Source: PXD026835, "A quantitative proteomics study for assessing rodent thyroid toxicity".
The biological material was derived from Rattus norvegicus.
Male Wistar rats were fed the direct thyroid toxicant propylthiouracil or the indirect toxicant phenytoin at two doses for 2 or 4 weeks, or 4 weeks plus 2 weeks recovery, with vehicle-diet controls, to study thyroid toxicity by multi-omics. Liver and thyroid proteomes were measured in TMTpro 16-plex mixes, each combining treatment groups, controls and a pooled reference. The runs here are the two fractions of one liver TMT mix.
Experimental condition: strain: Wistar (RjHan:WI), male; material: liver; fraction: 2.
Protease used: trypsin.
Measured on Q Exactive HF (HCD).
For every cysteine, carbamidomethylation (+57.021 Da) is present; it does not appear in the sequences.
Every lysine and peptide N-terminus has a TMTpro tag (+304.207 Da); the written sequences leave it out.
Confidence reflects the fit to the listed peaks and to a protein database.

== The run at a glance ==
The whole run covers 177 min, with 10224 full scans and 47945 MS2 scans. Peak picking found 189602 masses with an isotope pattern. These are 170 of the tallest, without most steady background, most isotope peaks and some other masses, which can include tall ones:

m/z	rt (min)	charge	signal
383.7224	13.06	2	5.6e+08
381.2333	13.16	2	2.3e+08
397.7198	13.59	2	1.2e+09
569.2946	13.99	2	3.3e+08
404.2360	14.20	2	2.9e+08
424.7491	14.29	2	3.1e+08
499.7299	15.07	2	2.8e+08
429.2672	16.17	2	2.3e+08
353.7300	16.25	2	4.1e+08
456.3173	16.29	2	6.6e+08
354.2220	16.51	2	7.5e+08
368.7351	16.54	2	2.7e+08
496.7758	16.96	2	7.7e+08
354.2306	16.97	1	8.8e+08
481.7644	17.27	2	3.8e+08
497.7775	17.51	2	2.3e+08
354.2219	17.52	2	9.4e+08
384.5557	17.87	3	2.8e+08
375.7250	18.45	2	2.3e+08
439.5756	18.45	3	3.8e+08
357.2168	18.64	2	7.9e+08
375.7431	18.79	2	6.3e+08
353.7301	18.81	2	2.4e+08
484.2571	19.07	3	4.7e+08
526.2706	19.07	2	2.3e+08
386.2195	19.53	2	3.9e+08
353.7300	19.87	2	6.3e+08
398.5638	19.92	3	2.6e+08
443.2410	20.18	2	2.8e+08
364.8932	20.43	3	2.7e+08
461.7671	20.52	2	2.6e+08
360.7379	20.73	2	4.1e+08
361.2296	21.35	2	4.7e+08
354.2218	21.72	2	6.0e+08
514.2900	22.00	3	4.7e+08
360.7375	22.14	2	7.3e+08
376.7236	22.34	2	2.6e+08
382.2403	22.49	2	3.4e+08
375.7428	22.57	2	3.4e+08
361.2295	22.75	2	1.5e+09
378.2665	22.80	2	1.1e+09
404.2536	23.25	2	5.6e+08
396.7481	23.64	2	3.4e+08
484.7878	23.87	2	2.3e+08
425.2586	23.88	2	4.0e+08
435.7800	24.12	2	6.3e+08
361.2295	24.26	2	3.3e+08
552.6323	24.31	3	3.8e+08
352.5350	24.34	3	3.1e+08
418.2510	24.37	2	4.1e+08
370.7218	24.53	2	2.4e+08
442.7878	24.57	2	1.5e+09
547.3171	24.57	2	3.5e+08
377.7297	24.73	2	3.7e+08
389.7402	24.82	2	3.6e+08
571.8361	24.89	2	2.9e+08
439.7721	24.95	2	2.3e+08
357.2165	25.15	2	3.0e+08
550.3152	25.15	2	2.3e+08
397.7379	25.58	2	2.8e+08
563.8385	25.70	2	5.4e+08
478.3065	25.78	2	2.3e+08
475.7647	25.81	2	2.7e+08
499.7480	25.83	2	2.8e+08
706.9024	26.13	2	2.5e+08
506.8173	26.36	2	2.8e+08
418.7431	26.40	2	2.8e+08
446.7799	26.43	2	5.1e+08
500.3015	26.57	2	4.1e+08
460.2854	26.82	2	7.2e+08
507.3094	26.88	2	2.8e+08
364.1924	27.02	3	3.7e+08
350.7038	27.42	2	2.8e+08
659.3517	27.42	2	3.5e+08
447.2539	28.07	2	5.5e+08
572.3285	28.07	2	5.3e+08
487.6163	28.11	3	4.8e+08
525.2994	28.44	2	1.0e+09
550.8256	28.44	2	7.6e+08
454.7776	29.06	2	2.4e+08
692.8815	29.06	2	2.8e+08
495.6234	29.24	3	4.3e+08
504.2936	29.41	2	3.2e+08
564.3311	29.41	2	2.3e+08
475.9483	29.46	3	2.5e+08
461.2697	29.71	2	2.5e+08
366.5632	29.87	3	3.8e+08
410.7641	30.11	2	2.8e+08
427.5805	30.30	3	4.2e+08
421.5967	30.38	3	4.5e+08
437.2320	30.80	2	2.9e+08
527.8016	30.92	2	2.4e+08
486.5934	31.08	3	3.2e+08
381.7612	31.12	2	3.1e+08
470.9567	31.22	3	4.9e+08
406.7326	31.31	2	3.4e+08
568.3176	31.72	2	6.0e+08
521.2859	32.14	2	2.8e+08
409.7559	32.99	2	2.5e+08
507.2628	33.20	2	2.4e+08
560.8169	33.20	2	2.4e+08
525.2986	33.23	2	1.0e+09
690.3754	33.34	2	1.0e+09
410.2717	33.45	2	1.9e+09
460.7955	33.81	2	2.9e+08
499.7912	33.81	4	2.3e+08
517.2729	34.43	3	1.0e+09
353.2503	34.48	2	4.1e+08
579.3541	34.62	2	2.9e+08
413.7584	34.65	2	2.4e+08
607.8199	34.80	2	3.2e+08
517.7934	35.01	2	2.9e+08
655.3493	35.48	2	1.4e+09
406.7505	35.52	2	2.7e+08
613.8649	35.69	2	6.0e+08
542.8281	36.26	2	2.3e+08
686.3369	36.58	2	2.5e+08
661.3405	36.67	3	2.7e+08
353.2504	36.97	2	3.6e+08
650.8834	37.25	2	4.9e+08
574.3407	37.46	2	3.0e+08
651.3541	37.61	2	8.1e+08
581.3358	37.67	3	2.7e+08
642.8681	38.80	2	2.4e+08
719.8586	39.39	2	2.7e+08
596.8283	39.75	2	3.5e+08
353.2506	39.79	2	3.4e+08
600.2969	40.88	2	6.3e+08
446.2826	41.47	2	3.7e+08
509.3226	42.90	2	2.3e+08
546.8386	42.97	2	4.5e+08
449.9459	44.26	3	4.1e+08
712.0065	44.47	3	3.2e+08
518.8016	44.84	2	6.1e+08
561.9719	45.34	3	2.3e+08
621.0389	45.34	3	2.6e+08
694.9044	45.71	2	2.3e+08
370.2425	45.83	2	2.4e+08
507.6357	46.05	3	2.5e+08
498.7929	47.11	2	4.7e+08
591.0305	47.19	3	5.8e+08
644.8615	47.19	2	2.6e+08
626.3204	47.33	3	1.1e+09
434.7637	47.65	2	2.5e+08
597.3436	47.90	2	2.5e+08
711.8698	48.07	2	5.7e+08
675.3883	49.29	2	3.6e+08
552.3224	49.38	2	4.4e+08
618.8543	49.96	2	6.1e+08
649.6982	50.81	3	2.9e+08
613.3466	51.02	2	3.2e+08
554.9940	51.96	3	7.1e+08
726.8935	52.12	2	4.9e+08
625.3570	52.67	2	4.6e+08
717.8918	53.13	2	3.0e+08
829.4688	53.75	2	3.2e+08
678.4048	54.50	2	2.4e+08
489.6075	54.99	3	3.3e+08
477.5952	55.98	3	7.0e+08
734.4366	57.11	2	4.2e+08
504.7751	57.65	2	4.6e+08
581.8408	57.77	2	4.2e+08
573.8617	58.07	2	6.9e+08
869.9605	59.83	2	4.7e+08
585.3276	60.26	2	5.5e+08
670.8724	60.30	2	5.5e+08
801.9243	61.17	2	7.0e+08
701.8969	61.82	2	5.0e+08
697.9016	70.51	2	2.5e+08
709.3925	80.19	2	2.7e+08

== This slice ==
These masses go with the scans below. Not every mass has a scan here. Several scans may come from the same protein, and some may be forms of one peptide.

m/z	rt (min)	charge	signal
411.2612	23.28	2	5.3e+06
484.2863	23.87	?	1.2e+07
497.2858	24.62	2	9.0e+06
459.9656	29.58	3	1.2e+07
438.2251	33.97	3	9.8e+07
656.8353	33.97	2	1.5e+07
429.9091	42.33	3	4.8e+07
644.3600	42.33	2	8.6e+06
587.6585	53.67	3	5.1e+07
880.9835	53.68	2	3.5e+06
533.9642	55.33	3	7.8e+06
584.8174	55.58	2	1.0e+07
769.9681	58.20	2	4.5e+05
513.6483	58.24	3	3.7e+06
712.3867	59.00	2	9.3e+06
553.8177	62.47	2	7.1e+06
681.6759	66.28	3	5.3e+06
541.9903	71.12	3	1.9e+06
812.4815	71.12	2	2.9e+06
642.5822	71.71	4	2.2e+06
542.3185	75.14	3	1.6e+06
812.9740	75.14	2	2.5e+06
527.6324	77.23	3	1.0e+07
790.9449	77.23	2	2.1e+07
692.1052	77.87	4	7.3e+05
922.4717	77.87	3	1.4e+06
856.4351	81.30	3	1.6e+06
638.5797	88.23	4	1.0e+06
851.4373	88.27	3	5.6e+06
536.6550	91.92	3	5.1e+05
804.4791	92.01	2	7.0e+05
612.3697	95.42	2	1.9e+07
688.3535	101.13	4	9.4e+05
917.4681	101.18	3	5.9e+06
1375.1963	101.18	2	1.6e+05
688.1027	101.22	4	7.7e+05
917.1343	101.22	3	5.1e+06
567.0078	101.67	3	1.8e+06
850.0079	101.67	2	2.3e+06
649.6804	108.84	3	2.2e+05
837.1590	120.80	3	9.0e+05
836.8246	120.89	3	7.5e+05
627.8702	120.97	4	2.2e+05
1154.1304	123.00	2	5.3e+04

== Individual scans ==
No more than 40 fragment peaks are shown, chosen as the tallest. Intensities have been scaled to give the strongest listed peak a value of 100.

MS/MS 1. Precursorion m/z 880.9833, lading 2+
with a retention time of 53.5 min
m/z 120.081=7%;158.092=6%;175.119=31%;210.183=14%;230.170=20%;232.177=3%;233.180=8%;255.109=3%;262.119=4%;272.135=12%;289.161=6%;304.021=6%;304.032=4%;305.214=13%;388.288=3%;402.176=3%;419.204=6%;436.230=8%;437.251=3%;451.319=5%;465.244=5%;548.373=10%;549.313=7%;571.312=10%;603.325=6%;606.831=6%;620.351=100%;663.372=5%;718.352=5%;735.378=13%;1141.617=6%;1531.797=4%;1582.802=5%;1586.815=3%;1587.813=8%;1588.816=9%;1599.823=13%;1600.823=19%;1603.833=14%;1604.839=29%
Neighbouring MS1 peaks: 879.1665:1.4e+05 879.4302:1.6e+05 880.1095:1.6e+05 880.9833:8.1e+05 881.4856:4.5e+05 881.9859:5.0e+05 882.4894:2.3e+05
Call: CKEDAIFNR (prob. 0.99)
Assigned peaks: 620.351 (y5), 175.119 (y1), 305.214 (cleaved tag), 735.378 (y6), 272.135 (y2-NH3), 571.312 (b4 2+), 436.230 (y3), 120.081 (Imm-F), 549.313 (y4), 289.161 (y2), 603.325 (y5-NH3), 419.204 (y3-NH3), 1141.617 (b4), 606.831 (b5 2+), 158.092 (y1-NH3), 465.244 (b1), 718.352 (y6-NH3), 663.372 (b6 2+), 262.119 (FN internal), 437.251 (a1)

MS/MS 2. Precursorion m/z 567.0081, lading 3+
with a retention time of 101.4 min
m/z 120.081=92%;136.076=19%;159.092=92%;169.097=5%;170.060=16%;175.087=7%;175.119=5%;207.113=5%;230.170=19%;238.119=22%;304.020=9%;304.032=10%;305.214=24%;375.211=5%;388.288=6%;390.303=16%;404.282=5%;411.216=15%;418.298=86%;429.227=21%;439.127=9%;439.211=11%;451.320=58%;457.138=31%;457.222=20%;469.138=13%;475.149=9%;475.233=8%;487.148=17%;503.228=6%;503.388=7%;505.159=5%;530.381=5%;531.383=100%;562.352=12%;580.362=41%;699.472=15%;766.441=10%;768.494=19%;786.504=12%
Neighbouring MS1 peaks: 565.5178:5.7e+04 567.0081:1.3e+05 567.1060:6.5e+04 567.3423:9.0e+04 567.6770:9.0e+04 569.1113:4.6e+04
Call: LLPASFWEK (prob. 0.99)
Assigned peaks: 531.383 (b2), 120.081 (Imm-F), 159.092 (Imm-W), 418.298 (b1), 451.320 (y1), 580.362 (y2), 305.214 (cleaved tag), 768.494 (b5-H2O), 390.303 (a1), 699.472 (b4), 562.352 (y2-H2O), 786.504 (b5), 766.441 (y3), 503.388 (a2), 375.211 (y3-NH3 2+), 169.097 (PA internal)

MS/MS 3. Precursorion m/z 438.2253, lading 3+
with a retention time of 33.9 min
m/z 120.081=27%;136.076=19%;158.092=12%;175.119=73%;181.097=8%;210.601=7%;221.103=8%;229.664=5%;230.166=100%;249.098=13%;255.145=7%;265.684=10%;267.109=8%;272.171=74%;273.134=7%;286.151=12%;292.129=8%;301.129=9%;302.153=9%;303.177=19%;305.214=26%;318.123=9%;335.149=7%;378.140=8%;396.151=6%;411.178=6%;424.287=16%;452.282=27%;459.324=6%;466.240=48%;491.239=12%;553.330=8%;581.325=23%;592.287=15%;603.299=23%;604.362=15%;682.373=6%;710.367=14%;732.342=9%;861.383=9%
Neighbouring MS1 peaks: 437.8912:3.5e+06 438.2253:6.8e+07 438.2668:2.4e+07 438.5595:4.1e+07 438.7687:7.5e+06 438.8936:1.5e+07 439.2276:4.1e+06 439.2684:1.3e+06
Call: FEEHYQR (prob. 0.99)
Assigned peaks: 175.119 (y1), 466.240 (y3), 120.081 (Imm-F), 452.282 (b1), 305.214 (cleaved tag), 581.325 (b2), 603.299 (y4), 136.076 (Imm-Y), 303.177 (y2), 424.287 (a1), 710.367 (b3), 249.098 (EH-H2O internal), 286.151 (y2-NH3), 158.092 (y1-NH3), 302.153 (y4 2+), 732.342 (y5), 861.383 (y6), 301.129 (HY internal), 378.140 (EEH-H2O internal), 292.129 (YQ internal), 553.330 (a2), 267.109 (EH internal), 273.134 (HY-CO internal), 396.151 (EEH internal), 682.373 (a3)

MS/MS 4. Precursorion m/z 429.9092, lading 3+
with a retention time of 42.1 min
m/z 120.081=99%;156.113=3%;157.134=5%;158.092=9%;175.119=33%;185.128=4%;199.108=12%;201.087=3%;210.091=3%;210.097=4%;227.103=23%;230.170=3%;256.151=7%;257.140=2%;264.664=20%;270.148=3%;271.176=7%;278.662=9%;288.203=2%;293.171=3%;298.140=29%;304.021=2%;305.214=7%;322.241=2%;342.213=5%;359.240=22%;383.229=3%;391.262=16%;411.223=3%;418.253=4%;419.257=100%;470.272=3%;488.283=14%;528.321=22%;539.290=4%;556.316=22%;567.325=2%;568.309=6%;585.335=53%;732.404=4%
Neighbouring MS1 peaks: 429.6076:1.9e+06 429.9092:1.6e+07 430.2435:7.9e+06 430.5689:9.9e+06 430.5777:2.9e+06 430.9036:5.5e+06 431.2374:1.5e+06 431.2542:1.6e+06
Call: NHFPEALR (prob. 0.99)
Assigned peaks: 419.257 (b1), 120.081 (Imm-F), 585.335 (y5), 175.119 (y1), 298.140 (PEA internal), 227.103 (PE internal), 556.316 (b2), 528.321 (a2), 359.240 (y3), 391.262 (a1), 488.283 (y4), 199.108 (PE-CO internal), 158.092 (y1-NH3), 278.662 (b2 2+), 305.214 (cleaved tag), 271.176 (y2-NH3), 568.309 (y5-NH3), 157.134 (AL-CO internal), 342.213 (y3-NH3), 539.290 (b2-NH3), 732.404 (y6), 185.128 (AL internal), 293.171 (y5 2+), 411.223 (PEAL internal), 201.087 (EA internal), 470.272 (y4-H2O), 270.148 (b2-NH3 2+), 288.203 (y2), 567.325 (y5-H2O)

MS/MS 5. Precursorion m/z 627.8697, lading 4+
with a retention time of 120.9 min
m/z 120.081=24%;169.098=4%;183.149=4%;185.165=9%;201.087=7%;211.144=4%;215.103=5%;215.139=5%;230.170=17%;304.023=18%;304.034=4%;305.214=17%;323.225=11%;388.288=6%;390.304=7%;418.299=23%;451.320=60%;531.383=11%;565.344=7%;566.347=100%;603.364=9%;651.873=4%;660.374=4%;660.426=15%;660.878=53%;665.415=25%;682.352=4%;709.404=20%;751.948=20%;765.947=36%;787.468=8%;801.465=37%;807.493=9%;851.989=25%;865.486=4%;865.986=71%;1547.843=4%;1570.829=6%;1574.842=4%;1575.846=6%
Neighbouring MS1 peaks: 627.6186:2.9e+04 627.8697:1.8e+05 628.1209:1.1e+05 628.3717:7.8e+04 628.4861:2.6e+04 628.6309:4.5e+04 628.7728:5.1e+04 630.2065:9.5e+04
Call: LIEFLERDPLAELVDK (prob. 0.99)
Assigned peaks: 566.347 (y2), 865.986 (b12 2+), 451.320 (y1), 660.878 (b8 2+), 801.465 (b11 2+), 765.947 (b10 2+), 665.415 (y3), 120.081 (Imm-F), 418.299 (b1), 709.404 (b9 2+), 305.214 (cleaved tag), 660.426 (b3), 531.383 (b2), 807.493 (b4), 603.364 (b7 2+), 201.087 (AE internal), 390.304 (a1), 215.103 (VD internal), 183.149 (PL-CO internal), 211.144 (PL internal), 651.873 (b8-H2O 2+)

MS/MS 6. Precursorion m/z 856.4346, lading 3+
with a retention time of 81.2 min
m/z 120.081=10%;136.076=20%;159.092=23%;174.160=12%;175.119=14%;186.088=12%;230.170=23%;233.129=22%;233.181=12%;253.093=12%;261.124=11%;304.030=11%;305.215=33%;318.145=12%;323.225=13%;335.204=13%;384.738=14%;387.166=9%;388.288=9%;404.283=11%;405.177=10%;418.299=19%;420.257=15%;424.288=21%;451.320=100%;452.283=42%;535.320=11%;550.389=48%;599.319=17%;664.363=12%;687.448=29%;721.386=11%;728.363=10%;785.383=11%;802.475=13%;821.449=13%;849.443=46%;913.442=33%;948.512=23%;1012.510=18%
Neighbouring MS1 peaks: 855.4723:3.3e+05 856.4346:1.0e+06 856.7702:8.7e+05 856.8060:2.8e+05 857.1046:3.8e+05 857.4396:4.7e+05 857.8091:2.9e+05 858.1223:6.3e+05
Call: FM[Oxidation]EGQVPYGSWYDHVK (prob. 0.99)
Assigned peaks: 451.320 (y1), 550.389 (y2), 849.443 (b5-CH4SO), 452.283 (b1), 913.442 (b5), 305.215 (cleaved tag), 687.448 (y3), 159.092 (Imm-W), 948.512 (y5-NH3), 233.129 (PY-CO internal), 424.288 (a1), 136.076 (Imm-Y), 1012.510 (b6), 599.319 (b2), 802.475 (y4), 664.363 (b3-CH4SO), 186.088 (GQ internal), 253.093 (DH internal), 318.145 (PYG internal), 261.124 (PY internal), 721.386 (b4-CH4SO), 785.383 (b4), 535.320 (b2-CH4SO), 728.363 (b3), 120.081 (Imm-F), 405.177 (PYGS internal)

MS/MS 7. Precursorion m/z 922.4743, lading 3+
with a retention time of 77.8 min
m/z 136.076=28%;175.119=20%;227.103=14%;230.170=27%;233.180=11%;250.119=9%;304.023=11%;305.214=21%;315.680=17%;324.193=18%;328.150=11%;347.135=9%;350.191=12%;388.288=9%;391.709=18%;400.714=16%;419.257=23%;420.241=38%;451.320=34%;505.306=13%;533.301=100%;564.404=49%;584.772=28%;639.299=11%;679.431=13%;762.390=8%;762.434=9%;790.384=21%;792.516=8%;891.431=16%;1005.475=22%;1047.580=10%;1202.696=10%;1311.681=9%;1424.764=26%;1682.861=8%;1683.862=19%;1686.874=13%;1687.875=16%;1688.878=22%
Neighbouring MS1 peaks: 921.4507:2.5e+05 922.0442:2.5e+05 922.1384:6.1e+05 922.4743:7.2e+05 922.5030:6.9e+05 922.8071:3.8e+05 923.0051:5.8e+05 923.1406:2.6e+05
Call: NNPCTNYSMLPETM[Oxidation]IDLK (prob. 0.45); else NNPCTNYSM[Oxidation]LPETMIDLK (prob. 0.40)
Assigned peaks for the first candidate: 533.301 (b2), 564.404 (y2), 451.320 (y1), 136.076 (Imm-Y), 419.257 (b1), 1005.475 (b6), 305.214 (cleaved tag), 790.384 (b4), 891.431 (b5), 227.103 (PE internal), 505.306 (a2), 679.431 (y3), 328.150 (PET internal), 1202.696 (y8-CH4SO), 792.516 (y4), 762.390 (a4)

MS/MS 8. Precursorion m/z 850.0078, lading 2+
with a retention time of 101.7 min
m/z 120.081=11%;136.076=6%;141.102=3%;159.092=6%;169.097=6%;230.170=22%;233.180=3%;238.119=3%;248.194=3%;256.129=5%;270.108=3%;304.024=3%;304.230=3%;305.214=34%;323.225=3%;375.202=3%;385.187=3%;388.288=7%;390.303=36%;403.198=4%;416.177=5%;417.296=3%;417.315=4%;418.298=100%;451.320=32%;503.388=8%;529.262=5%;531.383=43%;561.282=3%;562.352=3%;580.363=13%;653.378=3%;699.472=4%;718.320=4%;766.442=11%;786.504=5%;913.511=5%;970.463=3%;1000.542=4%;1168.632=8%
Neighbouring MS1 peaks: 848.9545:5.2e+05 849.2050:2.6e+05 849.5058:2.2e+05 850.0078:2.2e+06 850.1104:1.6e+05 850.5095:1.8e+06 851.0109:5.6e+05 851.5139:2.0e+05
Same neutral mass as scan 2, in a different charge state and at about the same time. Shared peaks include scan 2's b1, b2, b4, b5, y1, y2 and y3.
Call: LLPASFWEK (prob. 0.99)
Assigned peaks: 418.298 (b1), 531.383 (b2), 390.303 (a1), 305.214 (cleaved tag), 451.320 (y1), 580.363 (y2), 766.442 (y3), 120.081 (Imm-F), 1168.632 (y7), 503.388 (a2), 159.092 (Imm-W), 169.097 (PA internal), 256.129 (PAS internal), 913.511 (y4), 786.504 (b5), 1000.542 (y5), 699.472 (b4), 403.198 (PASF internal), 718.320 (PASFWE internal), 141.102 (PA-CO internal), 238.119 (PAS-H2O internal), 562.352 (y2-H2O)

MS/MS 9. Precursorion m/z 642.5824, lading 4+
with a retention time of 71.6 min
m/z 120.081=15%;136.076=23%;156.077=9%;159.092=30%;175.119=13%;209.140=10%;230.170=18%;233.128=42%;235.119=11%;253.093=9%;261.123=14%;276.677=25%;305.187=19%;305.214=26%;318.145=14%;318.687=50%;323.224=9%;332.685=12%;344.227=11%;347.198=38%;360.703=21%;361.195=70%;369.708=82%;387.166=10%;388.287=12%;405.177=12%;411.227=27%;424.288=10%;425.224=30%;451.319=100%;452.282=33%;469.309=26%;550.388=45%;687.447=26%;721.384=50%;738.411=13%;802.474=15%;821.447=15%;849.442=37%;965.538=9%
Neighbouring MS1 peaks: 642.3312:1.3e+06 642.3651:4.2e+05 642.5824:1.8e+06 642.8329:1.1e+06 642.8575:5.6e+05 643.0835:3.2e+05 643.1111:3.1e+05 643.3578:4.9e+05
The same neutral mass as scan 6, in a different charge state, but 10 min earlier. The peaks in common include scan 6's b1, y1, y2, y3 and y4.
Call: FM[Oxidation]EGQVPYGSWYDHVK (prob. 0.60)
Assigned peaks: 451.319 (y1), 721.384 (b4-CH4SO), 550.388 (y2), 849.442 (b5-CH4SO), 452.282 (b1), 159.092 (Imm-W), 305.214 (cleaved tag), 687.447 (y3), 136.076 (Imm-Y), 120.081 (Imm-F), 802.474 (y4), 318.145 (PYG internal), 405.177 (PYGS internal), 344.227 (y3 2+), 424.288 (a1), 965.538 (y5)

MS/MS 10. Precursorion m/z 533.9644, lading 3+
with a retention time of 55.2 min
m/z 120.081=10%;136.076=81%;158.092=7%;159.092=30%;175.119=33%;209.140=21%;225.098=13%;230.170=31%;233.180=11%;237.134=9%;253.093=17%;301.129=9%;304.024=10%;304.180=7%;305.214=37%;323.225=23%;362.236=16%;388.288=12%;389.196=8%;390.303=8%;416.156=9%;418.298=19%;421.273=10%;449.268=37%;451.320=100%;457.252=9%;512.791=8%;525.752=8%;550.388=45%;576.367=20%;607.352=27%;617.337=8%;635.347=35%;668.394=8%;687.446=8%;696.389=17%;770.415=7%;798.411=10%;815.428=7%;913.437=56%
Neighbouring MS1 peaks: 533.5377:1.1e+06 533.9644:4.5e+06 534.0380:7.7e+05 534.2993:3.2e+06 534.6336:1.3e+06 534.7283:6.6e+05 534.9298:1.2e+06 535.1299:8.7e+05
Against scan 6, the neutral mass is about 967.41 Da lighter. The peaks in common include that scan's y1, y2 and y3.
Call: GSWYDHVK (prob. 0.99)
Assigned peaks: 451.320 (y1), 136.076 (Imm-Y), 913.437 (b5), 550.388 (y2), 449.268 (b2), 305.214 (cleaved tag), 635.347 (b3), 159.092 (Imm-W), 607.352 (a3), 209.140 (HV-CO internal), 253.093 (DH internal), 362.236 (b1), 225.098 (DH-CO internal), 798.411 (b4), 421.273 (a2), 237.134 (HV internal), 416.156 (YDH internal), 617.337 (b3-H2O), 687.446 (y3), 525.752 (b6 2+), 770.415 (a4)

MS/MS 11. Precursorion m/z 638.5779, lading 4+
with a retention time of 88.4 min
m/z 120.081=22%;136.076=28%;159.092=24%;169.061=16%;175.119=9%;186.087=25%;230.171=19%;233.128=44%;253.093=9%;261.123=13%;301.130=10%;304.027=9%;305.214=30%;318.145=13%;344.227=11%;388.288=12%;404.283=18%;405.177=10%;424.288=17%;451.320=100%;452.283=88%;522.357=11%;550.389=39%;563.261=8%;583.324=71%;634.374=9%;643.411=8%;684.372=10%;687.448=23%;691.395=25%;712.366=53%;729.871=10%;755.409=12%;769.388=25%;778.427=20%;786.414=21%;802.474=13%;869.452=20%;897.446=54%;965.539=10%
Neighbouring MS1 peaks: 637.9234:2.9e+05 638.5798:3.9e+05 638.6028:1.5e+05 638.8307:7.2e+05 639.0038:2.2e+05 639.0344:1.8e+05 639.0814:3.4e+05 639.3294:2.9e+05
Compared with scan 6, the neutral mass is about 16.00 Da lighter. Recurring here: that scan's b1, y1, y2, y3 and y4. Shifted by that mass: scan 6's b2 to 583.324, b3 to 712.366, b4 to 769.388, b5 to 897.446.
Call: FMEGQVPYGSWYDHVK (prob. 0.99)
Assigned peaks: 451.320 (y1), 452.283 (b1), 583.324 (b2), 897.446 (b5), 712.366 (b3), 233.128 (PY-CO internal), 550.389 (y2), 305.214 (cleaved tag), 136.076 (Imm-Y), 186.087 (GQ internal), 769.388 (b4), 159.092 (Imm-W), 687.448 (y3), 120.081 (Imm-F), 869.452 (a5), 424.288 (a1), 261.123 (PY internal), 318.145 (PYG internal), 802.474 (y4), 344.227 (y3 2+), 684.372 (a3), 965.539 (y5), 405.177 (PYGS internal), 729.871 (y9 2+), 253.093 (DH internal)

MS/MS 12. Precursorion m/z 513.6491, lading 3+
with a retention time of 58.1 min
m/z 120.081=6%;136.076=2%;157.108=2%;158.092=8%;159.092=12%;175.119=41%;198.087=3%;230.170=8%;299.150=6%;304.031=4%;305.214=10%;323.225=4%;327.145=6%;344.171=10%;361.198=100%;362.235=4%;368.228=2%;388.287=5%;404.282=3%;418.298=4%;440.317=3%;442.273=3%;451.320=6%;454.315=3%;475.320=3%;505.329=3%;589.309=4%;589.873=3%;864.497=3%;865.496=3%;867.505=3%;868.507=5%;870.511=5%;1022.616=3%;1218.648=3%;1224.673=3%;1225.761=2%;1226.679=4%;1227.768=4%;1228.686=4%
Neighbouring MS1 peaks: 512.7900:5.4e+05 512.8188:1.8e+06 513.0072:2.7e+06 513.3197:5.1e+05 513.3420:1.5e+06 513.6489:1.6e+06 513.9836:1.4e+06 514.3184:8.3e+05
Call: KGIVGDWR (prob. 0.85)
Assigned peaks: 361.198 (y2), 175.119 (y1), 159.092 (Imm-W), 344.171 (y2-NH3), 305.214 (cleaved tag), 158.092 (y1-NH3), 454.315 (b3 2+), 589.873 (b6 2+), 157.108 (y1-H2O)

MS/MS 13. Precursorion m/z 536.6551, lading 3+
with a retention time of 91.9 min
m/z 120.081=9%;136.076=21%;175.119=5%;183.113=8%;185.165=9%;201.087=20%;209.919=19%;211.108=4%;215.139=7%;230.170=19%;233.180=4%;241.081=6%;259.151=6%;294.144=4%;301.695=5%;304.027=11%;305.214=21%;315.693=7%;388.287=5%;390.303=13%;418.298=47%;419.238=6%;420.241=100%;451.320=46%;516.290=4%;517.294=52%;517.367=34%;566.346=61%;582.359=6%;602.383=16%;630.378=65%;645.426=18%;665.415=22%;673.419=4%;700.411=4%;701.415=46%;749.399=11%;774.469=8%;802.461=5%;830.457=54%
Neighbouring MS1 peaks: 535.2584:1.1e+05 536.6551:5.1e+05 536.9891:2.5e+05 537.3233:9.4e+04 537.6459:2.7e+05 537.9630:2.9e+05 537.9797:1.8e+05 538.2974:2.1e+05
Compared with scan 5, the neutral mass is about 900.51 Da lighter. Shared peaks include scan 5's y1, y2 and y3.
Call: DPLAELVDK (prob. 0.99)
Assigned peaks: 420.241 (b1), 630.378 (b3), 566.346 (y2), 830.457 (b5), 517.294 (b2), 451.320 (y1), 701.415 (b4), 665.415 (y3), 305.214 (cleaved tag), 201.087 (AE internal), 602.383 (a3), 802.461 (a5), 673.419 (a4)

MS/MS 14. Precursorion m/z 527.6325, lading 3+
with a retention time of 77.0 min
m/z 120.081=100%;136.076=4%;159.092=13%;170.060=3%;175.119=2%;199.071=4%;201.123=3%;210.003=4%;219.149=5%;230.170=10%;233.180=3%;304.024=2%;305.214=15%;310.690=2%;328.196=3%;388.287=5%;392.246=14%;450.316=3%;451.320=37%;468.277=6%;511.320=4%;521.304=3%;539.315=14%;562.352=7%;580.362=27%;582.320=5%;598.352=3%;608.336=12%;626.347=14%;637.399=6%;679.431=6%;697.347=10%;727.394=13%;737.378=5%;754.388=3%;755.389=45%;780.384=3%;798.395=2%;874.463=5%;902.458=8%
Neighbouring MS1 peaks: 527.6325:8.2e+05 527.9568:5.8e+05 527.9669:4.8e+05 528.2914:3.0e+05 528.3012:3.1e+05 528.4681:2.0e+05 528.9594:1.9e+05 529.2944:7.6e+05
Call: SFSEFVEK (prob. 0.99)
Assigned peaks: 120.081 (Imm-F), 755.389 (b4), 451.320 (y1), 580.362 (y2), 305.214 (cleaved tag), 539.315 (b2), 392.246 (b1), 626.347 (b3), 727.394 (a4), 608.336 (b3-H2O), 902.458 (b5), 562.352 (y2-H2O), 679.431 (y3), 737.378 (b4-H2O), 874.463 (a5), 511.320 (a2), 598.352 (a3), 521.304 (b2-H2O)

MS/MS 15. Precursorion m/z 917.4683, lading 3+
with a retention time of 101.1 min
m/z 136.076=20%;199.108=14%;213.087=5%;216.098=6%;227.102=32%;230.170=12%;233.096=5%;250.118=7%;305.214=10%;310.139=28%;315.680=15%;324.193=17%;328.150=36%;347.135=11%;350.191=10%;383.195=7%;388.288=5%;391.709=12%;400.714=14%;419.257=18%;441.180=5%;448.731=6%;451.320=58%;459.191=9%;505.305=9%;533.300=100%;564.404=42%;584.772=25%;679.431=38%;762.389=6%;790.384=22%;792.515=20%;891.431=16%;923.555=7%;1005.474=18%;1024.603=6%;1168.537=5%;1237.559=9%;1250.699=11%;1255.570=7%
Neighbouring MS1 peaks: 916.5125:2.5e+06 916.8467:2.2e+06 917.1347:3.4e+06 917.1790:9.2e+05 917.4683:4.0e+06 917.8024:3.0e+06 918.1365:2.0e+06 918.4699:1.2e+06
Call: NNPCTNYSMLPETMIDLK as its M+1 isotope (prob. 0.99)
Assigned peaks: 533.300 (b2), 451.320 (y1), 564.404 (y2), 679.431 (y3), 328.150 (PET internal), 227.102 (PE internal), 310.139 (PET-H2O internal), 790.384 (b4), 792.515 (y4), 136.076 (Imm-Y), 419.257 (b1), 1005.474 (b6), 891.431 (b5), 199.108 (PE-CO internal), 1250.699 (y8), 305.214 (cleaved tag), 505.305 (a2), 459.191 (PETM internal), 1237.559 (b8-H2O), 923.555 (y5), 1255.570 (b8), 762.389 (a4), 1024.603 (y6), 216.098 (TN internal), 233.096 (TM internal), 1168.537 (b7)

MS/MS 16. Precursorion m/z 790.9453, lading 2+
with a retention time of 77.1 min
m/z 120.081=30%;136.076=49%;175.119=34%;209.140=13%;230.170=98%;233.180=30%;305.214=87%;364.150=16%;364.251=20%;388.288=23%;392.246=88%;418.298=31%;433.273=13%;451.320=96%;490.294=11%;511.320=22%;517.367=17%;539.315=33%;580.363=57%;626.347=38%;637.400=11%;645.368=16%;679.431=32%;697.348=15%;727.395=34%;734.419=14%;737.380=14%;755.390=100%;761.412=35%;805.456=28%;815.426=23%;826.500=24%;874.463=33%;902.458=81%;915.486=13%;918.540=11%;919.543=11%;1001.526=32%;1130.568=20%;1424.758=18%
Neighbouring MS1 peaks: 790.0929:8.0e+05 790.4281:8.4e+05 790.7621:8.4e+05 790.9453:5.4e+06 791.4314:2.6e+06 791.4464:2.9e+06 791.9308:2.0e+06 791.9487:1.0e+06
The same neutral mass as scan 14, at another charge and at about the same time. Shared peaks include scan 14's b1, b2, b3, b4, b5, y1, y2 and y3.
Call: SFSEFVEK (prob. 0.99)
Assigned peaks: 755.390 (b4), 451.320 (y1), 392.246 (b1), 305.214 (cleaved tag), 902.458 (b5), 580.363 (y2), 626.347 (b3), 727.395 (a4), 874.463 (a5), 539.315 (b2), 679.431 (y3), 1001.526 (b6), 120.081 (Imm-F), 826.500 (y4), 511.320 (a2), 1130.568 (b7), 364.251 (a1), 364.150 (FSE internal), 737.380 (b4-H2O)

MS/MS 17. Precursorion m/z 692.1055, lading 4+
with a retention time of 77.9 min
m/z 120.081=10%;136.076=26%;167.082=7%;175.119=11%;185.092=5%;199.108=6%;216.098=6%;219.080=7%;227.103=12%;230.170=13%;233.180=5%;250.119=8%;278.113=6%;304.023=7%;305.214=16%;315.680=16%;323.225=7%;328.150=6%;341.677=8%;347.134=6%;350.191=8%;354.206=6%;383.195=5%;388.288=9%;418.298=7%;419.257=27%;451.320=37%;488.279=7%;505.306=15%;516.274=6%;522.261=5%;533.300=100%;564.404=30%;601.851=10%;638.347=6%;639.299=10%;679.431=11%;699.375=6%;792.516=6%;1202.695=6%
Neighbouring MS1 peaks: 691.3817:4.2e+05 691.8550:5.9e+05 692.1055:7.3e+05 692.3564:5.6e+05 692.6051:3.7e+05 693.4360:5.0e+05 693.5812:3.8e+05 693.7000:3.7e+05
Call: NNPCTNYSMLPETM[Oxidation]IDLK (prob. 0.45); else NNPCTNYSM[Oxidation]LPETMIDLK (prob. 0.35)
Assigned peaks for the first candidate: 533.300 (b2), 451.320 (y1), 564.404 (y2), 419.257 (b1), 136.076 (Imm-Y), 305.214 (cleaved tag), 505.306 (a2), 227.103 (PE internal), 679.431 (y3), 250.119 (NY-CO internal), 219.080 (SM internal), 199.108 (PE-CO internal), 516.274 (b2-NH3), 1202.695 (y8-CH4SO), 216.098 (TN internal), 278.113 (NY internal), 792.516 (y4), 328.150 (PET internal)

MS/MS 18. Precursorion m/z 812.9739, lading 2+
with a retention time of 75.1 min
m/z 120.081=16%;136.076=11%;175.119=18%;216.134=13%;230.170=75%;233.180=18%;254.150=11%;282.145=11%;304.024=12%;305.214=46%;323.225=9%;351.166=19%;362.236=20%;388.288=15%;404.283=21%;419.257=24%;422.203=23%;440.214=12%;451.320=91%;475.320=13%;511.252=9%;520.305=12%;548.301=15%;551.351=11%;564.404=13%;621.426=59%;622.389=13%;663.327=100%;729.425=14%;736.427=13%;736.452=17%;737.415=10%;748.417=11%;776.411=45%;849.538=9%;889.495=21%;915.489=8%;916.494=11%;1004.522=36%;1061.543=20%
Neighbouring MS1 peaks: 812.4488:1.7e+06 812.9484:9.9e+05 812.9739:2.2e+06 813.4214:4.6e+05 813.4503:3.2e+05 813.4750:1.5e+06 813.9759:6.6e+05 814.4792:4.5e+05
Call: NEDLIN[Deamidated]GIK (prob. 0.99)
Assigned peaks: 663.327 (b3), 451.320 (y1), 621.426 (y3), 305.214 (cleaved tag), 776.411 (b4), 1004.522 (b6), 419.257 (b1), 889.495 (b5), 1061.543 (b7), 736.452 (y4), 548.301 (b2), 564.404 (y2), 520.305 (a2), 748.417 (a4), 849.538 (y5)

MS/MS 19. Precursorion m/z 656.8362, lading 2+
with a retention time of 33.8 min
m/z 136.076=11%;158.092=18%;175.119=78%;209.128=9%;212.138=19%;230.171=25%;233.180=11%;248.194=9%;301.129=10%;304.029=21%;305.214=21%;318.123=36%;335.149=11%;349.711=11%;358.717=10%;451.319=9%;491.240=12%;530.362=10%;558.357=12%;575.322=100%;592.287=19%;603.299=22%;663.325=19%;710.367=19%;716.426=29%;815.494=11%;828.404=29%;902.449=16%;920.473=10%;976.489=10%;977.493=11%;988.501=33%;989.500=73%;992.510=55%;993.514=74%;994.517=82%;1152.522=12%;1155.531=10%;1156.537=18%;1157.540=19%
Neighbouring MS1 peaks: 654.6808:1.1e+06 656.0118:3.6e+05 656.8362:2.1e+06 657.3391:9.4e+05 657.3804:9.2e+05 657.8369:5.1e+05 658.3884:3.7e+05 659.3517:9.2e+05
Same neutral mass as scan 3, at another charge and at about the same time. The peaks in common include scan 3's b3, y1 and y4.
Call: FEEHYQR (prob. 0.85)
Assigned peaks: 175.119 (y1), 603.299 (y4), 305.214 (cleaved tag), 710.367 (b3), 158.092 (y1-NH3), 136.076 (Imm-Y)

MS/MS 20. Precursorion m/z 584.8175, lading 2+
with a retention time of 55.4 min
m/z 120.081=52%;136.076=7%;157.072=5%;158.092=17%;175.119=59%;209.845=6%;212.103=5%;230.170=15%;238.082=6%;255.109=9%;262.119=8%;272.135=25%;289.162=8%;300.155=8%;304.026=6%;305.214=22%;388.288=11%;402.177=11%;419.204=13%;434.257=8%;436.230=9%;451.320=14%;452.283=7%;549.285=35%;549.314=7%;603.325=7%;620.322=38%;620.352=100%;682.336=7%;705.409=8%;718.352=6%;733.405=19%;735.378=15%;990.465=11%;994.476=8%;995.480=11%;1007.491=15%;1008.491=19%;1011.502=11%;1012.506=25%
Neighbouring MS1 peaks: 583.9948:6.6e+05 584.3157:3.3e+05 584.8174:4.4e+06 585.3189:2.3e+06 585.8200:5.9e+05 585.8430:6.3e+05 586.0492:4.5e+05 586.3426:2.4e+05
Relative to scan 1, the neutral mass is about 592.33 Da lighter. The peaks in common include scan 1's y1, y2, y3, y4, y5 and y6. Moved by the same mass: scan 1's b4 to 549.285 (b2 here).
Call: EDAIFNR (prob. 0.99)
Assigned peaks: 620.352 (y5), 175.119 (y1), 120.081 (Imm-F), 620.322 (b3), 549.285 (b2), 272.135 (y2-NH3), 305.214 (cleaved tag), 733.405 (b4), 158.092 (y1-NH3), 735.378 (y6), 419.204 (y3-NH3), 436.230 (y3), 300.155 (DAI internal), 289.162 (y2), 262.119 (FN internal), 434.257 (b1), 705.409 (a4), 549.314 (y4), 603.325 (y5-NH3), 718.352 (y6-NH3)

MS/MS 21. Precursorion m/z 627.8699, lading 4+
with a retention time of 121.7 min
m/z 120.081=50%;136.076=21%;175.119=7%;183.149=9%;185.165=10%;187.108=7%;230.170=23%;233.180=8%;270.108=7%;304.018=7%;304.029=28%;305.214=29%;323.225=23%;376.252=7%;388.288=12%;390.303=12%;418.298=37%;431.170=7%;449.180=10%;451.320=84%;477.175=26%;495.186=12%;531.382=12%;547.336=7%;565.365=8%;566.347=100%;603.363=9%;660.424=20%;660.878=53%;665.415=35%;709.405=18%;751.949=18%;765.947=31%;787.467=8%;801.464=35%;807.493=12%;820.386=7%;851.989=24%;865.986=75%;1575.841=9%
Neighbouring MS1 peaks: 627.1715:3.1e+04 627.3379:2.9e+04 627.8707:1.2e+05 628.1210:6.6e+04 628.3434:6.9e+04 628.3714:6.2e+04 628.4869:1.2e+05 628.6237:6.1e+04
The same precursor as scan 5. The peaks in common include scan 5's b8 2+, b9 2+, b10 2+, b11 2+, b12 2+, y1, y2 and y3.
Call: LIEFLERDPLAELVDK (prob. 0.99)
Assigned peaks: 566.347 (y2), 451.320 (y1), 865.986 (b12 2+), 660.878 (b8 2+), 120.081 (Imm-F), 418.298 (b1), 665.415 (y3), 801.464 (b11 2+), 765.947 (b10 2+), 305.214 (cleaved tag), 660.424 (b3), 709.405 (b9 2+), 390.303 (a1), 807.493 (b4), 531.382 (b2), 603.363 (b7 2+)

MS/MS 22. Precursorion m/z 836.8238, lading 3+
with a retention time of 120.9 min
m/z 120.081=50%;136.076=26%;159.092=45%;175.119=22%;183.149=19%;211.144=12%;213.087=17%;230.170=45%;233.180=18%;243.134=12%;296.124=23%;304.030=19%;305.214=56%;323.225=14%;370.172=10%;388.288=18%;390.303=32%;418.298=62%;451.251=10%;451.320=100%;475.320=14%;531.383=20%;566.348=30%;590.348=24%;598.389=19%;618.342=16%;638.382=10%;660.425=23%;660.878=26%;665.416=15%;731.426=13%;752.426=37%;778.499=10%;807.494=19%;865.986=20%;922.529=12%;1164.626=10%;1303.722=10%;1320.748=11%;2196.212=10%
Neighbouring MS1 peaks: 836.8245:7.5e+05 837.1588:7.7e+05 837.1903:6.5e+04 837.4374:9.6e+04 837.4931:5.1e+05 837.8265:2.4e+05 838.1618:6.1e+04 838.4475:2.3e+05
The same neutral mass as scan 5, in a different charge state and at about the same time. Shared peaks include scan 5's b2, b3, b4, b8 2+, b12 2+, y1, y2 and y3.
Call: LIEFLERDPLAELVDK (prob. 0.99)
Assigned peaks: 451.320 (y1), 418.298 (b1), 305.214 (cleaved tag), 120.081 (Imm-F), 390.303 (a1), 566.348 (y2), 660.878 (b8 2+), 660.425 (b3), 865.986 (b12 2+), 531.383 (b2), 183.149 (PL-CO internal), 807.494 (b4), 213.087 (DP internal), 665.416 (y3), 211.144 (PL internal), 922.529 (b13 2+), 243.134 (IE internal), 1320.748 (b8), 778.499 (y4)

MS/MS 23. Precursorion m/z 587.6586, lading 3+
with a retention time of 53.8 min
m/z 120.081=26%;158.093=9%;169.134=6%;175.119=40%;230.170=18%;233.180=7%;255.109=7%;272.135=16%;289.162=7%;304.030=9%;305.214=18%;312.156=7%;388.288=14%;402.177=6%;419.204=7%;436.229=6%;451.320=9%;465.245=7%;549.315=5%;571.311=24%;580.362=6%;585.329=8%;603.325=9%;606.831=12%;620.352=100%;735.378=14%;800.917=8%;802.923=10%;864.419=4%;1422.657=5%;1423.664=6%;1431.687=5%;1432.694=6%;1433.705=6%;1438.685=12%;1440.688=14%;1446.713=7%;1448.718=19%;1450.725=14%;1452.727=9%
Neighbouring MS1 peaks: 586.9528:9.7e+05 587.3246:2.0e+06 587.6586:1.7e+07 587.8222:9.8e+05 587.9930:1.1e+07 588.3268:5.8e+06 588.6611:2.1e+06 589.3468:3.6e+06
Same neutral mass as scan 1, in a different charge state and at about the same time. Shared peaks include scan 1's b4 2+, b5 2+, y1, y2, y3, y4, y5 and y6.
Call: CKEDAIFNR (prob. 0.99)
Assigned peaks: 620.352 (y5), 175.119 (y1), 120.081 (Imm-F), 571.311 (b4 2+), 305.214 (cleaved tag), 272.135 (y2-NH3), 735.378 (y6), 606.831 (b5 2+), 158.093 (y1-NH3), 603.325 (y5-NH3), 465.245 (b1), 419.204 (y3-NH3), 289.162 (y2), 436.229 (y3), 549.315 (y4), 864.419 (y7)

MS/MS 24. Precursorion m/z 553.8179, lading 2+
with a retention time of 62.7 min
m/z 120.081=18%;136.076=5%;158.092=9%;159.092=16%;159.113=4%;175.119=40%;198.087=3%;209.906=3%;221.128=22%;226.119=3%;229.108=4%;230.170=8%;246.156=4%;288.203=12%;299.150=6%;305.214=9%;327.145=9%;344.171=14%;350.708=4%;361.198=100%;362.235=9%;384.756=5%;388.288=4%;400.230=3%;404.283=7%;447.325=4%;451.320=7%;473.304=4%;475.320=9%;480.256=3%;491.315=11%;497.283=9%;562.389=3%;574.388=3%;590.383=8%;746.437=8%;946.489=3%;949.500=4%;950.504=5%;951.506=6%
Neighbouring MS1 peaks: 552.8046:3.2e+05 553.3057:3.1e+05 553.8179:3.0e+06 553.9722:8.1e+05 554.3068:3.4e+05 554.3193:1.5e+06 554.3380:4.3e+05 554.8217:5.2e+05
Call: GIVGDWR (prob. 0.95)
Assigned peaks: 361.198 (y2), 175.119 (y1), 159.092 (Imm-W), 344.171 (y2-NH3), 475.320 (b2), 305.214 (cleaved tag), 158.092 (y1-NH3), 362.235 (b1), 746.437 (b5), 447.325 (a2), 574.388 (b3)

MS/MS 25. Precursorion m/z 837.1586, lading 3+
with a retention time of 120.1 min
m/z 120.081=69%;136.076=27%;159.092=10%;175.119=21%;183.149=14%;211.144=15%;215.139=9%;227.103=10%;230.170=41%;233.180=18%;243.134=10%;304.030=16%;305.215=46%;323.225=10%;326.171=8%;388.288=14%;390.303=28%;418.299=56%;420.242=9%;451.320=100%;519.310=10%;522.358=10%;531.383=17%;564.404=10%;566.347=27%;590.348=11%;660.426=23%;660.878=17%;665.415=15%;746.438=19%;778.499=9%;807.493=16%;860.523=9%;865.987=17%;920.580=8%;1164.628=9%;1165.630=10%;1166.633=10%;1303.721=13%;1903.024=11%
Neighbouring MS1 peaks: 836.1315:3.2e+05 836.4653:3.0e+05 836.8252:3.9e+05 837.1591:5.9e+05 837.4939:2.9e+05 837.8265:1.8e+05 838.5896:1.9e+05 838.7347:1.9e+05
Call: LIEFLERDPLAELVDK as its M+1 isotope (prob. 0.99)
Assigned peaks: 451.320 (y1), 120.081 (Imm-F), 418.299 (b1), 305.215 (cleaved tag), 390.303 (a1), 566.347 (y2), 660.426 (b3), 531.383 (b2), 660.878 (b8 2+), 865.987 (b12 2+), 807.493 (b4), 211.144 (PL internal), 665.415 (y3), 183.149 (PL-CO internal), 243.134 (IE internal), 778.499 (y4), 215.139 (IE-CO internal), 920.580 (b5), 326.171 (DPL internal)

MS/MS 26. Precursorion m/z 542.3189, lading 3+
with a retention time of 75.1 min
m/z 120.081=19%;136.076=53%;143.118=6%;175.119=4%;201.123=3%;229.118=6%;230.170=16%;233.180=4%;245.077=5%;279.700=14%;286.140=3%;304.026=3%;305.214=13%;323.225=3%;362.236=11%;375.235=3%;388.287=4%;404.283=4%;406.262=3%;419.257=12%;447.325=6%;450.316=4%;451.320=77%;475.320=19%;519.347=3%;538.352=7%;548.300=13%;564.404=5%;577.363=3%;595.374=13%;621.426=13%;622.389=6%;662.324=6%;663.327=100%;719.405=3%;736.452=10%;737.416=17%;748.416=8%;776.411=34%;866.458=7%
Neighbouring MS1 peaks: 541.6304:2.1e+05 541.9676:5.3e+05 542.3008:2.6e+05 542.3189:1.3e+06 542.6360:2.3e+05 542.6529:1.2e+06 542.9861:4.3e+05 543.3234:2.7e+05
The same neutral mass as scan 18, at another charge and at about the same time. Shared peaks include scan 18's b1, b2, b3, b4, y1, y2, y3 and y4.
Call: NEDLIN[Deamidated]GIK (prob. 0.99)
Assigned peaks: 663.327 (b3), 451.320 (y1), 776.411 (b4), 305.214 (cleaved tag), 621.426 (y3), 548.300 (b2), 419.257 (b1), 736.452 (y4), 748.416 (a4), 229.118 (DL internal), 564.404 (y2), 245.077 (ED internal), 201.123 (DL-CO internal), 286.140 (IN[Deamidated]G internal)

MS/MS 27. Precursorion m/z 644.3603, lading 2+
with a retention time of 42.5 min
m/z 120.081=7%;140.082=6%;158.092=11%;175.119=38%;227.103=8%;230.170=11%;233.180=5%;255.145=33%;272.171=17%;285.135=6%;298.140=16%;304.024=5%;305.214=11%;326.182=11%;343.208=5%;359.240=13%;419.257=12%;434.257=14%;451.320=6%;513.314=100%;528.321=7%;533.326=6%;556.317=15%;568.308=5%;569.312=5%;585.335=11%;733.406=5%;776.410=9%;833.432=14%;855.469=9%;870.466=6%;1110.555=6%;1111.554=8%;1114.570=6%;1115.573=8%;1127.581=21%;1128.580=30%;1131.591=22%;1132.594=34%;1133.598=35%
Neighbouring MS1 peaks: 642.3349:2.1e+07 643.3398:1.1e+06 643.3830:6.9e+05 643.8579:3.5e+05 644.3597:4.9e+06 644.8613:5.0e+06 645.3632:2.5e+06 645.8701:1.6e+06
The same neutral mass as scan 4, at another charge and at about the same time. Shared peaks include that scan's b1, b2, y1, y3 and y5.
Call: NHFPEALR (prob. 0.99)
Assigned peaks: 175.119 (y1), 556.317 (b2), 359.240 (y3), 419.257 (b1), 158.092 (y1-NH3), 585.335 (y5), 305.214 (cleaved tag), 120.081 (Imm-F), 528.321 (a2), 568.308 (y5-NH3)

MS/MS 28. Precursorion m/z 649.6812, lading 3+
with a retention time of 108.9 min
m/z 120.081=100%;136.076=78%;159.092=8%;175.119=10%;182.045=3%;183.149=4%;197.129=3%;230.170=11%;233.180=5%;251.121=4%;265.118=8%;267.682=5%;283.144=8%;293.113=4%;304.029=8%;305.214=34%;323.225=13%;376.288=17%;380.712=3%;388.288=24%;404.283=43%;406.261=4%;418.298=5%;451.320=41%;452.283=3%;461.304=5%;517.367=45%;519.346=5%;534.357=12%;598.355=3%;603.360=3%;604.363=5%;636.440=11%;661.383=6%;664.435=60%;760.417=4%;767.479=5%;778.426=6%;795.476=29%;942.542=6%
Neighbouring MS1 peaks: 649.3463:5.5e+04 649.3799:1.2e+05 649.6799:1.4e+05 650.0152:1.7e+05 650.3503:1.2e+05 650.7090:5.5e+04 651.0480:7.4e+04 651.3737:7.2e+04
Call: VLFMFYEDM[Oxidation]K (prob. 0.99)
Assigned peaks: 120.081 (Imm-F), 136.076 (Imm-Y), 664.435 (b3), 517.367 (b2), 404.283 (b1), 451.320 (y1), 305.214 (cleaved tag), 795.476 (b4), 376.288 (a1), 534.357 (y2-CH4SO), 636.440 (a3), 265.118 (YE-CO internal), 778.426 (y4-CH4SO), 942.542 (b5), 767.479 (a4), 293.113 (YE internal), 598.355 (y2)

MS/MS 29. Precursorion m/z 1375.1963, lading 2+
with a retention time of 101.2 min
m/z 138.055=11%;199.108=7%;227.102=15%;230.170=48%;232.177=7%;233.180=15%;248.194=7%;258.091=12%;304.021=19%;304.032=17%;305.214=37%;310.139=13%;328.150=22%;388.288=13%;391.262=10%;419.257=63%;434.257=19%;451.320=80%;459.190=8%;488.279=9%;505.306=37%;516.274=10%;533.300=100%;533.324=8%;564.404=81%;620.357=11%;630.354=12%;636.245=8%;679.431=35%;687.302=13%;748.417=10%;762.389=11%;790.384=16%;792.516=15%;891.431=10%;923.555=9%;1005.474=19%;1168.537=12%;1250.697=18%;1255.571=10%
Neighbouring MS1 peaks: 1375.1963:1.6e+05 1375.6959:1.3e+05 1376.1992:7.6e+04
Call: NNPCTNYSMLPETMIDLK (prob. 0.99)
Assigned peaks: 533.300 (b2), 564.404 (y2), 451.320 (y1), 419.257 (b1), 305.214 (cleaved tag), 505.306 (a2), 679.431 (y3), 328.150 (PET internal), 1005.474 (b6), 1250.697 (y8), 790.384 (b4), 792.516 (y4), 227.102 (PE internal), 687.302 (PETMID internal), 310.139 (PET-H2O internal), 258.091 (PC internal), 1168.537 (b7), 630.354 (b3), 762.389 (a4), 391.262 (a1), 516.274 (b2-NH3), 891.431 (b5), 1255.571 (b8), 923.555 (y5), 636.245 (PCTNY internal), 459.190 (PETM internal), 199.108 (PE-CO internal)

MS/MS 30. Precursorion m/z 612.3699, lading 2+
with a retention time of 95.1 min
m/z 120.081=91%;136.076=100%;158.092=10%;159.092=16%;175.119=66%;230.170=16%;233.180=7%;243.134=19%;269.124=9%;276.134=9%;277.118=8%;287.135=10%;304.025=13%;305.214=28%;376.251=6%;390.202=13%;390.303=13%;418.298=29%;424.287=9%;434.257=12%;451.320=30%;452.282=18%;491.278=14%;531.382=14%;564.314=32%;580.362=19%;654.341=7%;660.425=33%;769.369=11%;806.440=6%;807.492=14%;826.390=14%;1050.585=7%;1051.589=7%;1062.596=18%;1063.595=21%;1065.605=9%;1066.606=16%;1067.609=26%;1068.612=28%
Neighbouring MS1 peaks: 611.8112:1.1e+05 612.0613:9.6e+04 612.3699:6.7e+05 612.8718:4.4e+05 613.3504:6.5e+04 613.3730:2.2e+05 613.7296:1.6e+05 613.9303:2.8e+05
Compared with scan 22, this peptide measures about 1284.72 Da lighter. The peaks in common include that scan's b1, b2, b3 and b4.
Call: LIEFLER (prob. 0.99)
Assigned peaks: 120.081 (Imm-F), 175.119 (y1), 660.425 (b3), 564.314 (y4), 418.298 (b1), 305.214 (cleaved tag), 531.382 (b2), 807.492 (b4), 390.202 (IEF internal), 390.303 (a1), 158.092 (y1-NH3), 287.135 (y2-NH3), 806.440 (y6)

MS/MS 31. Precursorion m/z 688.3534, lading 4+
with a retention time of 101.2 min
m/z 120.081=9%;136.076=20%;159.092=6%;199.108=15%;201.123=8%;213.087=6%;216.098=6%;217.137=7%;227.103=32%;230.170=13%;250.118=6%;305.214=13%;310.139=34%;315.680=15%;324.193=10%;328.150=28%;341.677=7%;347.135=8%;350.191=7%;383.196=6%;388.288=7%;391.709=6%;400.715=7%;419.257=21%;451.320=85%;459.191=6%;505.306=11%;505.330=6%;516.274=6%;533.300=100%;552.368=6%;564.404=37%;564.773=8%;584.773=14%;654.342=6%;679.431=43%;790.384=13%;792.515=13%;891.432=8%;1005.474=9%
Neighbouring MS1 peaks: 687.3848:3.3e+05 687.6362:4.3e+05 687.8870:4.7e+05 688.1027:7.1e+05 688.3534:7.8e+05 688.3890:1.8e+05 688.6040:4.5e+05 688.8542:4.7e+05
Call: NNPCTNYSMLPETMIDLK as its M+1 isotope (prob. 0.99)
Assigned peaks: 533.300 (b2), 451.320 (y1), 679.431 (y3), 564.404 (y2), 310.139 (PET-H2O internal), 227.103 (PE internal), 328.150 (PET internal), 419.257 (b1), 136.076 (Imm-Y), 199.108 (PE-CO internal), 790.384 (b4), 792.515 (y4), 305.214 (cleaved tag), 505.306 (a2), 1005.474 (b6), 891.432 (b5), 216.098 (TN internal), 516.274 (b2-NH3), 459.191 (PETM internal)

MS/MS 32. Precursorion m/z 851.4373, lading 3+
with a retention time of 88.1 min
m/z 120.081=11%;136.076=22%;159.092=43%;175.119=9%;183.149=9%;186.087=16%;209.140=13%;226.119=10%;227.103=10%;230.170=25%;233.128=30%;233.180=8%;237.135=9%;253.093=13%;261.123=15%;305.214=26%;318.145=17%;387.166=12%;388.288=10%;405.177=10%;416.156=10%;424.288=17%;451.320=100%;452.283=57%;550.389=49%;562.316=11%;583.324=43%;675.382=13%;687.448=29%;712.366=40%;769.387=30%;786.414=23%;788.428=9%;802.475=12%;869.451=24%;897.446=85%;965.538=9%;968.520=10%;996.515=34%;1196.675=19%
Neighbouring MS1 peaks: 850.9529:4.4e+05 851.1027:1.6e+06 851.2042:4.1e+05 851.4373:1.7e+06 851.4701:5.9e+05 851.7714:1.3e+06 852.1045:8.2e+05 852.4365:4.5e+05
Call: FMEGQVPYGSWYDHVK as its M+1 isotope (prob. 0.99)
Assigned peaks: 451.320 (y1), 897.446 (b5), 452.283 (b1), 550.389 (y2), 583.324 (b2), 159.092 (Imm-W), 712.366 (b3), 996.515 (b6), 769.387 (b4), 233.128 (PY-CO internal), 687.448 (y3), 305.214 (cleaved tag), 869.451 (a5), 136.076 (Imm-Y), 318.145 (PYG internal), 424.288 (a1), 186.087 (GQ internal), 261.123 (PY internal), 209.140 (HV-CO internal), 253.093 (DH internal), 802.475 (y4), 120.081 (Imm-F), 405.177 (PYGS internal), 968.520 (a6), 416.156 (YDH internal), 237.135 (HV internal), 965.538 (y5)

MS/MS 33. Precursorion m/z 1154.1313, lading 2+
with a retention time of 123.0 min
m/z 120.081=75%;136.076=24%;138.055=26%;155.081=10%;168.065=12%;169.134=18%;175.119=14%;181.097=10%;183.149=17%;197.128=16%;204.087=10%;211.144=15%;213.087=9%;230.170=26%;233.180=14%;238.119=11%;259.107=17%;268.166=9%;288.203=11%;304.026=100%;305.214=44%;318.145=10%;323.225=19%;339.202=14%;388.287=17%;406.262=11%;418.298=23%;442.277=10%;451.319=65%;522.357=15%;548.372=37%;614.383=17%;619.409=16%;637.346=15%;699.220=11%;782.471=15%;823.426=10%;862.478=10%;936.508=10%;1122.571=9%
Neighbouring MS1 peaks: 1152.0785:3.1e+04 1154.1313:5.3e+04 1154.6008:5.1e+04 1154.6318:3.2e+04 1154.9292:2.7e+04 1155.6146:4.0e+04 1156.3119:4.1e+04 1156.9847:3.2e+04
Call: SGSTWIGEIVDMIYK (prob. 0.90)
Assigned peaks: 451.319 (y1), 305.214 (cleaved tag), 136.076 (Imm-Y), 614.383 (y2), 637.346 (b4), 936.508 (b6), 823.426 (b5), 1122.571 (b8)

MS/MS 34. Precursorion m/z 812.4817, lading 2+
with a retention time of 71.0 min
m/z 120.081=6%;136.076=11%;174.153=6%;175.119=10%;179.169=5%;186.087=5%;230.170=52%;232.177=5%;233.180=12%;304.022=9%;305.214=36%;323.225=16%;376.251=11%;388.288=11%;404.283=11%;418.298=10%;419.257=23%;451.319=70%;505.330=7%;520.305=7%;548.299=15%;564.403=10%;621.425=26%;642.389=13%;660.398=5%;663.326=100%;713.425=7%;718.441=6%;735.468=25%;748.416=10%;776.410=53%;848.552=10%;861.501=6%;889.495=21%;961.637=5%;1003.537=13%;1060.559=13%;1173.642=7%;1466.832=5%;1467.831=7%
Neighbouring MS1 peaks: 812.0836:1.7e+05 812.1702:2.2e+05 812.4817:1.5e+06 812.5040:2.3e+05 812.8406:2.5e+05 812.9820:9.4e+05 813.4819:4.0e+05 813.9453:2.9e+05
Relative to scan 18, this peptide measures about 0.98 Da lighter. The peaks in common include that scan's b1, b2, b3, b4, b5, y1, y2 and y3. Shifted by that mass: that scan's b6 to 1003.537, b7 to 1060.559, y4 to 735.468, y5 to 848.552.
Call: NEDLINGIK (prob. 0.99)
Assigned peaks: 663.326 (b3), 451.319 (y1), 776.410 (b4), 305.214 (cleaved tag), 621.425 (y3), 735.468 (y4), 419.257 (b1), 889.495 (b5), 548.299 (b2), 1060.559 (b7), 1003.537 (b6), 564.403 (y2), 748.416 (a4), 848.552 (y5), 1173.642 (b8), 520.305 (a2), 861.501 (a5), 718.441 (y4-NH3), 961.637 (y6)

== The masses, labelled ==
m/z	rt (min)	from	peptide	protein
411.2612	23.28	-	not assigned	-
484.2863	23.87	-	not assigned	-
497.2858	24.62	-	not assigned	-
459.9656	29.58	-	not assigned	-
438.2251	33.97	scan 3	FEEHYQR	Sult1e1
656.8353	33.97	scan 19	FEEHYQR	Sult1e1
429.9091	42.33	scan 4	NHFPEALR	Sult1e1
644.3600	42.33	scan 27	NHFPEALR	Sult1e1
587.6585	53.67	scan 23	CKEDAIFNR	Sult1e1
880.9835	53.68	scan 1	CKEDAIFNR	Sult1e1
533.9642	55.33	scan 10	GSWYDHVK	Sult1e1 (or a close relative)
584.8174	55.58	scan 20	EDAIFNR	Sult1e1
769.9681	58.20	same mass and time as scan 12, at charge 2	KGIVGDWR	Sult1e1
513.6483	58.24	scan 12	KGIVGDWR	Sult1e1
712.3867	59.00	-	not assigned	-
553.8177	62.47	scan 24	GIVGDWR	Sult1e1
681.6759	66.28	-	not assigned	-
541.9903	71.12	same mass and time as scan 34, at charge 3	NEDLINGIK	Sult1e1
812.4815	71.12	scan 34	NEDLINGIK	Sult1e1
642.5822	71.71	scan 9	FM[Oxidation]EGQVPYGSWYDHVK (uncertain)	Sult1e1, if the peptide is right
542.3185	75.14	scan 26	NEDLIN[Deamidated]GIK	Sult1e1
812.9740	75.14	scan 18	NEDLIN[Deamidated]GIK	Sult1e1
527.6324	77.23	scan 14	SFSEFVEK	Sult1e1
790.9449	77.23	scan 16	SFSEFVEK	Sult1e1
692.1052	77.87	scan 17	NNPCTNYSMLPETM[Oxidation]IDLK (only a guess)	Sult1e1, if the peptide is right
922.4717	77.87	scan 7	NNPCTNYSMLPETM[Oxidation]IDLK (site uncertain)	Sult1e1
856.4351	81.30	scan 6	FM[Oxidation]EGQVPYGSWYDHVK	Sult1e1
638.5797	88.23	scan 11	FMEGQVPYGSWYDHVK	Sult1e1
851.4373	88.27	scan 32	FMEGQVPYGSWYDHVK as its M+1 isotope	Sult1e1
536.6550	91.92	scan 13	DPLAELVDK	Sult1e1
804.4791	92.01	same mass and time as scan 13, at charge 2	DPLAELVDK	Sult1e1
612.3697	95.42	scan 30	LIEFLER	Sult1e1
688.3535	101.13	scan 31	NNPCTNYSMLPETMIDLK as its M+1 isotope	Sult1e1
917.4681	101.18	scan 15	NNPCTNYSMLPETMIDLK as its M+1 isotope	Sult1e1
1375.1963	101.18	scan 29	NNPCTNYSMLPETMIDLK	Sult1e1
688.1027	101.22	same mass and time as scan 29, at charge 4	NNPCTNYSMLPETMIDLK	Sult1e1
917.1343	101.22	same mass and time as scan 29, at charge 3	NNPCTNYSMLPETMIDLK	Sult1e1
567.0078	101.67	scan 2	LLPASFWEK	Sult1e1
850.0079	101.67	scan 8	LLPASFWEK	Sult1e1
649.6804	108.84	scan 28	VLFMFYEDM[Oxidation]K	Sult1e1
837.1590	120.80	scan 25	LIEFLERDPLAELVDK as its M+1 isotope	Sult1e1
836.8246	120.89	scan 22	LIEFLERDPLAELVDK	Sult1e1
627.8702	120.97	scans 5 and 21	LIEFLERDPLAELVDK	Sult1e1
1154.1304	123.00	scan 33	SGSTWIGEIVDMIYK	Sult1e1

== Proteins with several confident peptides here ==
- Scans 1, 2, 3, 4, 5, 6, 7, 8, 10, 11, 12, 13, 14, 15, 16, 18, 19, 20, 21, 22, 23, 24, 25, 26, 27, 28, 29, 30, 31, 32, 33 and 34: 17 peptides of Sulfotransferase 1E1 (Sult1e1, P52844). These scans cover residues 49-63, 70-78, 86-94, 113-121, 154-177, 188-197, 207-222, 234-251, 258-273 and 276-282 of its 295 residues. 1 of the peptides could also come from a close relative. Scans 9 and 17 may belong here too.